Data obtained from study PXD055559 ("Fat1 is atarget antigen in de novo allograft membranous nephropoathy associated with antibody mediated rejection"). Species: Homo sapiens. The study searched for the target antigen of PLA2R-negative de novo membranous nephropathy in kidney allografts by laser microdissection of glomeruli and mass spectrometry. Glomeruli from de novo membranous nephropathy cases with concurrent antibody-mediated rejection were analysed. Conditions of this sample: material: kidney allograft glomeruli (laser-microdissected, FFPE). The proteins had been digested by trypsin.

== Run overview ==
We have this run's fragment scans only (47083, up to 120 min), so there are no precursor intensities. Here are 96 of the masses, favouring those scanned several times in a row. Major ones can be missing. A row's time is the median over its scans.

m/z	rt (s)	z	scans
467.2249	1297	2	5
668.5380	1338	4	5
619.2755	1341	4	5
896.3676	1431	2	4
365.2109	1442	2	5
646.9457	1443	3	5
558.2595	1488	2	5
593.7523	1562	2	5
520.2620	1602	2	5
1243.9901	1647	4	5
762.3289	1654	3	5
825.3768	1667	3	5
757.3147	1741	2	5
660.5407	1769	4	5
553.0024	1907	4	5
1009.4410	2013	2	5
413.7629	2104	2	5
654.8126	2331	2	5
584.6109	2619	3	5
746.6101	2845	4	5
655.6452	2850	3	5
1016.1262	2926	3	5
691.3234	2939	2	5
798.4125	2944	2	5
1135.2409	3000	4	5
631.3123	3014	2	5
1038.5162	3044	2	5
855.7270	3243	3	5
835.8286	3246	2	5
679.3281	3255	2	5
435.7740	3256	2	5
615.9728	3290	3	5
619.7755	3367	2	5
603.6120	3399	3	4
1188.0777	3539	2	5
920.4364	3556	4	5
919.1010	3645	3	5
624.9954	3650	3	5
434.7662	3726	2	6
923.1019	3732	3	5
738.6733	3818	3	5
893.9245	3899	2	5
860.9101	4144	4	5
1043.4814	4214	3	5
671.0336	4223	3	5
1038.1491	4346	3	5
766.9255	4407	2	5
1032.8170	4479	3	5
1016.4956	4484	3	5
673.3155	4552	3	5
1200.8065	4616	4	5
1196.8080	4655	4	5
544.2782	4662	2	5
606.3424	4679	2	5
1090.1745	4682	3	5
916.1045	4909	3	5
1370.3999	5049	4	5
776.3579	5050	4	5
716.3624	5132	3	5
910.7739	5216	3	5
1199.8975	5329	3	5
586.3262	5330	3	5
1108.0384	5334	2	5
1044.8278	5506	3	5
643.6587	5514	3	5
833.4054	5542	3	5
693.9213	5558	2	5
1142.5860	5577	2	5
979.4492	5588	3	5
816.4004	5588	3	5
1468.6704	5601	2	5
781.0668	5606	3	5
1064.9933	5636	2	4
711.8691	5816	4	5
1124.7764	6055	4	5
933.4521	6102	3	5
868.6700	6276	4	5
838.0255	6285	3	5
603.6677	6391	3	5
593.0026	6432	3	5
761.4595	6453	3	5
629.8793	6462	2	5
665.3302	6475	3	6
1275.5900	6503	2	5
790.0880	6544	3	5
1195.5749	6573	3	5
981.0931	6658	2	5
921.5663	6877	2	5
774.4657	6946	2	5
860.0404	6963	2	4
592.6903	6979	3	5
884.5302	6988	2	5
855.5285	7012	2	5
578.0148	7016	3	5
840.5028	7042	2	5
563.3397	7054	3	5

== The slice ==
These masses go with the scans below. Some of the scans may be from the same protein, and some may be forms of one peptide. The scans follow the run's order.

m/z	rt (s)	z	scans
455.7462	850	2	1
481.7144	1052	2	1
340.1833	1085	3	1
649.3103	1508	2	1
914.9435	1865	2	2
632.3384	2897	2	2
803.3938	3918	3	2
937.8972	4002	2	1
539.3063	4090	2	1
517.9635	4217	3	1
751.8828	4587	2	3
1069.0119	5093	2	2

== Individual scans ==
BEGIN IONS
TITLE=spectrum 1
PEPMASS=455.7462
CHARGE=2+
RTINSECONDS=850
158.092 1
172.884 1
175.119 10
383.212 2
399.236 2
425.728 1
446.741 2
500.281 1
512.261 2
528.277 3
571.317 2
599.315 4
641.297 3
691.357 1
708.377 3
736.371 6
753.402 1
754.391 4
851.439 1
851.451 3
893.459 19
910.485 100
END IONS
Peptide candidates: {"RLEEAHR": "firm, 99%"}
Source protein: Spectrin beta chain, non-erythrocytic 1 (SPTBN1, Q01082)
Assigned peaks: 175.119: y1, 383.212: y3, 512.261: y4, 641.297: y5, 754.391: y6, 399.236: b3, 528.277: b4, 599.315: b5, 736.371: b6, 158.092: y1-NH3, 500.281: a4, 571.317: a5, 708.377: a6, 446.741: precursor-H2O++, 910.485: precursor

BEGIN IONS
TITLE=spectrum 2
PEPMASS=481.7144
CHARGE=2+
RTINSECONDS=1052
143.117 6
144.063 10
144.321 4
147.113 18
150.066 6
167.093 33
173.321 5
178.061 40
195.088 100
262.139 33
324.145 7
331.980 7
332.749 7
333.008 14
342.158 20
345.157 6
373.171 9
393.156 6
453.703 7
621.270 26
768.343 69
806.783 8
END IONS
Peptide candidates: {"GHFTEEDK": "firm, 99%"}
Source protein: Hemoglobin subunit gamma-2 (HBG2, P69892) (or a close relative)
Assigned peaks: 147.113: y1, 262.139: y2, 621.270: y5, 768.343: y6, 195.088: b2, 342.158: b3, 373.171: y3-H2O, 324.145: b3-H2O, 167.093: a2

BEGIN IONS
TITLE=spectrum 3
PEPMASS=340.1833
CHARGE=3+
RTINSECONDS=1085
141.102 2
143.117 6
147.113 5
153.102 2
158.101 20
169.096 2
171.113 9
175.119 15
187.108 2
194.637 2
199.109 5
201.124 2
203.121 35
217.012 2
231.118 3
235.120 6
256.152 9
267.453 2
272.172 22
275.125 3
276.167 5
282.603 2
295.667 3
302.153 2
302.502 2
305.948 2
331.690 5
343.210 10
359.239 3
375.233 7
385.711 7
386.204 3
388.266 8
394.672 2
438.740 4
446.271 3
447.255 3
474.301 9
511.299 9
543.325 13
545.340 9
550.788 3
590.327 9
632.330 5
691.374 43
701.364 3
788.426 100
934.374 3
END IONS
Peptide candidates: {"MVPTSDK[Dimethyl]GR": "good, 90%"}
Source protein: Elongation factor 2 (EEF2, P13639)
Assigned peaks: 175.119: y1, 388.266: y3, 194.637: y3++, 590.327: y5, 295.667: y5++, 691.374: y6, 788.426: y7, 231.118: b2, 385.711: y7-H2O++, 386.204: y7-NH3++, 203.121: a2, 171.113: int PT-CO, 199.109: int PT

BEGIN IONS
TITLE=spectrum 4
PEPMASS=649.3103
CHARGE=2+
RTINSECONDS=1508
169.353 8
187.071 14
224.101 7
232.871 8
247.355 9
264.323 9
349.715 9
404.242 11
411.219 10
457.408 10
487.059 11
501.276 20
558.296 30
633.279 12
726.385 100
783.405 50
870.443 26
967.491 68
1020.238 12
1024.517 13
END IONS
Peptide candidates: {"GESGPSGPAGPTGAR": "firm, 99%"}
Source protein: Collagen alpha-1(I) chain (COL1A1, P02452)
Assigned peaks: 501.276: y5, 558.296: y6, 726.385: y8, 783.405: y9, 870.443: y10, 967.491: y11, 1024.517: y12, 187.071: b2

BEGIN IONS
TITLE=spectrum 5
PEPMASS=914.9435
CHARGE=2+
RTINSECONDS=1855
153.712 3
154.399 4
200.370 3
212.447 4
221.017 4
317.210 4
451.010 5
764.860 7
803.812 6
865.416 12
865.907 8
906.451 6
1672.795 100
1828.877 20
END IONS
Peptide candidates: no reliable match

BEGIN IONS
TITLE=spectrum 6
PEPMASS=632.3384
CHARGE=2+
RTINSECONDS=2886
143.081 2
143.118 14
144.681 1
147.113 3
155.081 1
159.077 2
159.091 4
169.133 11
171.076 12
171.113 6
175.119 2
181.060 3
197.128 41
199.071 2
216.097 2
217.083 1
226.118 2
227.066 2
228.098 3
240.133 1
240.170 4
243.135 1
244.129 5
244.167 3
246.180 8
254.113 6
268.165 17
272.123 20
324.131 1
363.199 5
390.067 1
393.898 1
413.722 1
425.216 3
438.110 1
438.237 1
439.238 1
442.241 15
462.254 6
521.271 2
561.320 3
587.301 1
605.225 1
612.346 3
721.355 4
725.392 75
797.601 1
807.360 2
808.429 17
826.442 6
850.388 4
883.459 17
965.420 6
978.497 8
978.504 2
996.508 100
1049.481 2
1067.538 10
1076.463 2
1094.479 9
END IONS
Peptide candidates: unidentified

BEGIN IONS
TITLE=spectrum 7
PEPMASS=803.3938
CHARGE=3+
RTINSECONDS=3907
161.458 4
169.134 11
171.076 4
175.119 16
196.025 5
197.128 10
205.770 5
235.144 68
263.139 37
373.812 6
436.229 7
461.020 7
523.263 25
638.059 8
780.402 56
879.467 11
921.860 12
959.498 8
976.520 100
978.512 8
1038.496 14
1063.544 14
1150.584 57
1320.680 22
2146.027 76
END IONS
Peptide candidates: {"VYAC[Carbamidomethyl]EVTHQGLSSPVTK[Formyl]SFNR": "good, 90%"}
Source protein: Immunoglobulin kappa light chain (P0DOX7) (or a close relative)
Assigned peaks: 175.119: y1, 436.229: y3, 523.263: y4, 780.402: y6, 879.467: y7, 976.520: y8, 1063.544: y9, 1150.584: y10, 1320.680: y12, 2146.027: y19, 263.139: b2, 959.498: y8-NH3, 235.144: a2, 169.134: int PV-CO, 197.128: int PV

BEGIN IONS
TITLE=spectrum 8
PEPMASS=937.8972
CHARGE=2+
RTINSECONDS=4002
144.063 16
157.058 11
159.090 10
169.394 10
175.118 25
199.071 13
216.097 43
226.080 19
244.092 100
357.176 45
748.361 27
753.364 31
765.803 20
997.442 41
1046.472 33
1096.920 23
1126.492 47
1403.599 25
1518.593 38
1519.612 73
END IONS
Peptide candidates: {"NEIDNYEEDYQK[Formyl]MR": "good, 85%"}
Source protein: Spectrin beta chain, non-erythrocytic 1 (SPTBN1, Q01082)
Assigned peaks: 175.118: y1, 753.364: y5, 997.442: y7, 1126.492: y8, 1403.599: y10, 1518.593: y11, 244.092: b2, 357.176: b3, 226.080: b2-H2O, 216.097: a2

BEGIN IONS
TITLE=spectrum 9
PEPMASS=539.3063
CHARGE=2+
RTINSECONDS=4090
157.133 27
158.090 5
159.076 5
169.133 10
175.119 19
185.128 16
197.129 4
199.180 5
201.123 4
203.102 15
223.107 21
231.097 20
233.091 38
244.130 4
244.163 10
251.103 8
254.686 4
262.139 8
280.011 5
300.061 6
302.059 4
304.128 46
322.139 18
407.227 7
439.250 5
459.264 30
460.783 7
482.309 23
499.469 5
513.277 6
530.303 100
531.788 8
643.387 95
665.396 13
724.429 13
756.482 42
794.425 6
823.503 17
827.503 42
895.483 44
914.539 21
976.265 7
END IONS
Peptide candidates: {"YSALLAGNLR": "firm, 99%"}
Source protein: Long-chain fatty acid transport protein 3 (SLC27A3, Q5K4L6)
Assigned peaks: 175.119: y1, 459.264: y4, 530.303: y5, 643.387: y6, 827.503: y8, 914.539: y9, 251.103: b2, 322.139: b3, 158.090: y1-NH3, 513.277: y5-NH3, 233.091: b2-H2O, 304.128: b3-H2O, 223.107: a2, 157.133: int AL-CO, 159.076: int SA, 185.128: int AL

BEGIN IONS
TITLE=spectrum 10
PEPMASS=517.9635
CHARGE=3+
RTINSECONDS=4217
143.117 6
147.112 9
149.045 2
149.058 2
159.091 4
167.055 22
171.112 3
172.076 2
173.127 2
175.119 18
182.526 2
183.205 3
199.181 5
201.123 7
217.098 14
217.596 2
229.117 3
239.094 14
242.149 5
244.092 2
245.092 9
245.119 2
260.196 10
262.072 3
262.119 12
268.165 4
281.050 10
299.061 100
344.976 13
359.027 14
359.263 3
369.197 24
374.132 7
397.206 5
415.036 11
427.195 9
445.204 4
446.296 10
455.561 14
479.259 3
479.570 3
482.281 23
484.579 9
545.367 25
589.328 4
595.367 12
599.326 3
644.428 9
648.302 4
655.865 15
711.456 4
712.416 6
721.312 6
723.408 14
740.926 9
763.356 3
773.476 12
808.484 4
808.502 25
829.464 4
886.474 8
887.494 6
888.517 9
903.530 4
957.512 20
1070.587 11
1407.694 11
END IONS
Peptide candidates: {"AGLLRPDYALLGHR": "firm, 99%"}
Source protein: N-acetylmuramoyl-L-alanine amidase (PGLYRP2, Q96PD5)
Assigned peaks: 175.119: y1, 369.197: y3, 482.281: y4, 595.367: y5, 829.464: y7, 599.326: y10++, 655.865: y11++, 712.416: y12++, 740.926: y13++, 242.149: b3, 723.408: b7, 886.474: b8, 957.512: b9, 479.259: b9++, 1070.587: b10

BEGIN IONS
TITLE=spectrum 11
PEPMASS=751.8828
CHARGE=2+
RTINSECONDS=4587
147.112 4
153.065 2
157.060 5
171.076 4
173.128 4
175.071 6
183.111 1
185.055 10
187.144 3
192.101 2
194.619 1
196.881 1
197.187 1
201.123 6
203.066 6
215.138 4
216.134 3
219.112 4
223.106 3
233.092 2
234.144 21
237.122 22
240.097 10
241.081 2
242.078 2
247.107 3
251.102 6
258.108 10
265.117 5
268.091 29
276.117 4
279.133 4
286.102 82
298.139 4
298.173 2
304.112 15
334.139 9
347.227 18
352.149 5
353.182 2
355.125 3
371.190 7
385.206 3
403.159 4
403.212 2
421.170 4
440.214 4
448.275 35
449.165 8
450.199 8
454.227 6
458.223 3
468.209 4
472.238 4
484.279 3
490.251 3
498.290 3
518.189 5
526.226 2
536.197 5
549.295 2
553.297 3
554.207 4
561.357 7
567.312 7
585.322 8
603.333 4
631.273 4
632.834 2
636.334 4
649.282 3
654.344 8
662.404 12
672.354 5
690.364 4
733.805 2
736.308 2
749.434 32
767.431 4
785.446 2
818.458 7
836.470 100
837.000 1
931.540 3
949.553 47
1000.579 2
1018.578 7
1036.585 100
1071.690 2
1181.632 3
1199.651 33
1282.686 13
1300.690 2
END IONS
Peptide candidates: {"DSTYSLSSTLTLSK": "firm, 99%"}
Source protein: Immunoglobulin kappa light chain (P0DOX7) (or a close relative)
Assigned peaks: 147.112: y1, 234.144: y2, 347.227: y3, 448.275: y4, 561.357: y5, 662.404: y6, 749.434: y7, 836.470: y8, 949.553: y9, 1036.585: y10, 1199.651: y11, 1300.690: y12, 203.066: b2, 304.112: b3, 554.207: b5, 216.134: y2-H2O, 818.458: y8-H2O, 931.540: y9-H2O, 1018.578: y10-H2O, 1181.632: y11-H2O, 1282.686: y12-H2O, 185.055: b2-H2O, 286.102: b3-H2O, 449.165: b4-H2O, 536.197: b5-H2O, 649.282: b6-H2O, 736.308: b7-H2O, 175.071: a2, 276.117: a3, 173.128: int SL-CO, 183.111: int SL-H2O, 187.144: int TL-CO, 201.123: int SL, 215.138: int TL, 223.106: int YS-CO, 233.092: int YS-H2O, 237.122: int TY-CO, 247.107: int TY-H2O, 251.102: int YS, 265.117: int TY, 334.139: int STY-H2O, 352.149: int STY

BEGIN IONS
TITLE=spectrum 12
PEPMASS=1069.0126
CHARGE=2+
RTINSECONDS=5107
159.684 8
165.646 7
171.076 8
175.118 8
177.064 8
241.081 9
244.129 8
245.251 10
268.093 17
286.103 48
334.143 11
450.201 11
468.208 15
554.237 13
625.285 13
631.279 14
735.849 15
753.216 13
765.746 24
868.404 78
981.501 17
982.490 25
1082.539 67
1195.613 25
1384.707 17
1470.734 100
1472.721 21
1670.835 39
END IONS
Peptide candidates: {"DSTYSLSSTLTLSK[Formyl]ADYEK": "tentative, 40%"}
Source protein: Immunoglobulin kappa light chain (P0DOX7) (or a close relative), if the peptide is right
Assigned peaks: 554.237: y4, 625.285: y5, 868.404: y7, 981.501: y8, 1082.539: y9, 1195.613: y10, 1470.734: y13, 1670.835: y15, 286.103: b3-H2O, 244.129: int SK[Formyl]

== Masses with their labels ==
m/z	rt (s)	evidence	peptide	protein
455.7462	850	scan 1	RLEEAHR	SPTBN1
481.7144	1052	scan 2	GHFTEEDK	HBG2 (or a close relative)
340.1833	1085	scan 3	MVPTSDK[Dimethyl]GR	EEF2
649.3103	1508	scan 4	GESGPSGPAGPTGAR	COL1A1
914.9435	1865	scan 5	unknown	-
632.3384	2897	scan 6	unknown	-
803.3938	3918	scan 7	VYAC[Carbamidomethyl]EVTHQGLSSPVTK[Formyl]SFNR	Immunoglobulin kappa light chain (P0DOX7) (or a close relative)
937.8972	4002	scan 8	NEIDNYEEDYQK[Formyl]MR	SPTBN1
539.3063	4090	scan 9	YSALLAGNLR	SLC27A3
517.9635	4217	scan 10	AGLLRPDYALLGHR	PGLYRP2
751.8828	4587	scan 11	DSTYSLSSTLTLSK	Immunoglobulin kappa light chain (P0DOX7) (or a close relative)
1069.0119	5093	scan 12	DSTYSLSSTLTLSK[Formyl]ADYEK (only a guess)	Immunoglobulin kappa light chain (P0DOX7) (or a close relative), if the peptide is right

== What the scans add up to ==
- Scans 1 and 8: 2 peptides of Spectrin beta chain, non-erythrocytic 1 (SPTBN1, Q01082). These scans cover residues 1109-1122 and 1587-1593 of its 2364 residues.
- Scans 7 and 11: 2 peptides of Immunoglobulin kappa light chain (P0DOX7). These scans cover residues 170-183 and 191-211 of its 214 residues. Each could also come from a close relative. Scan 12 may belong here too.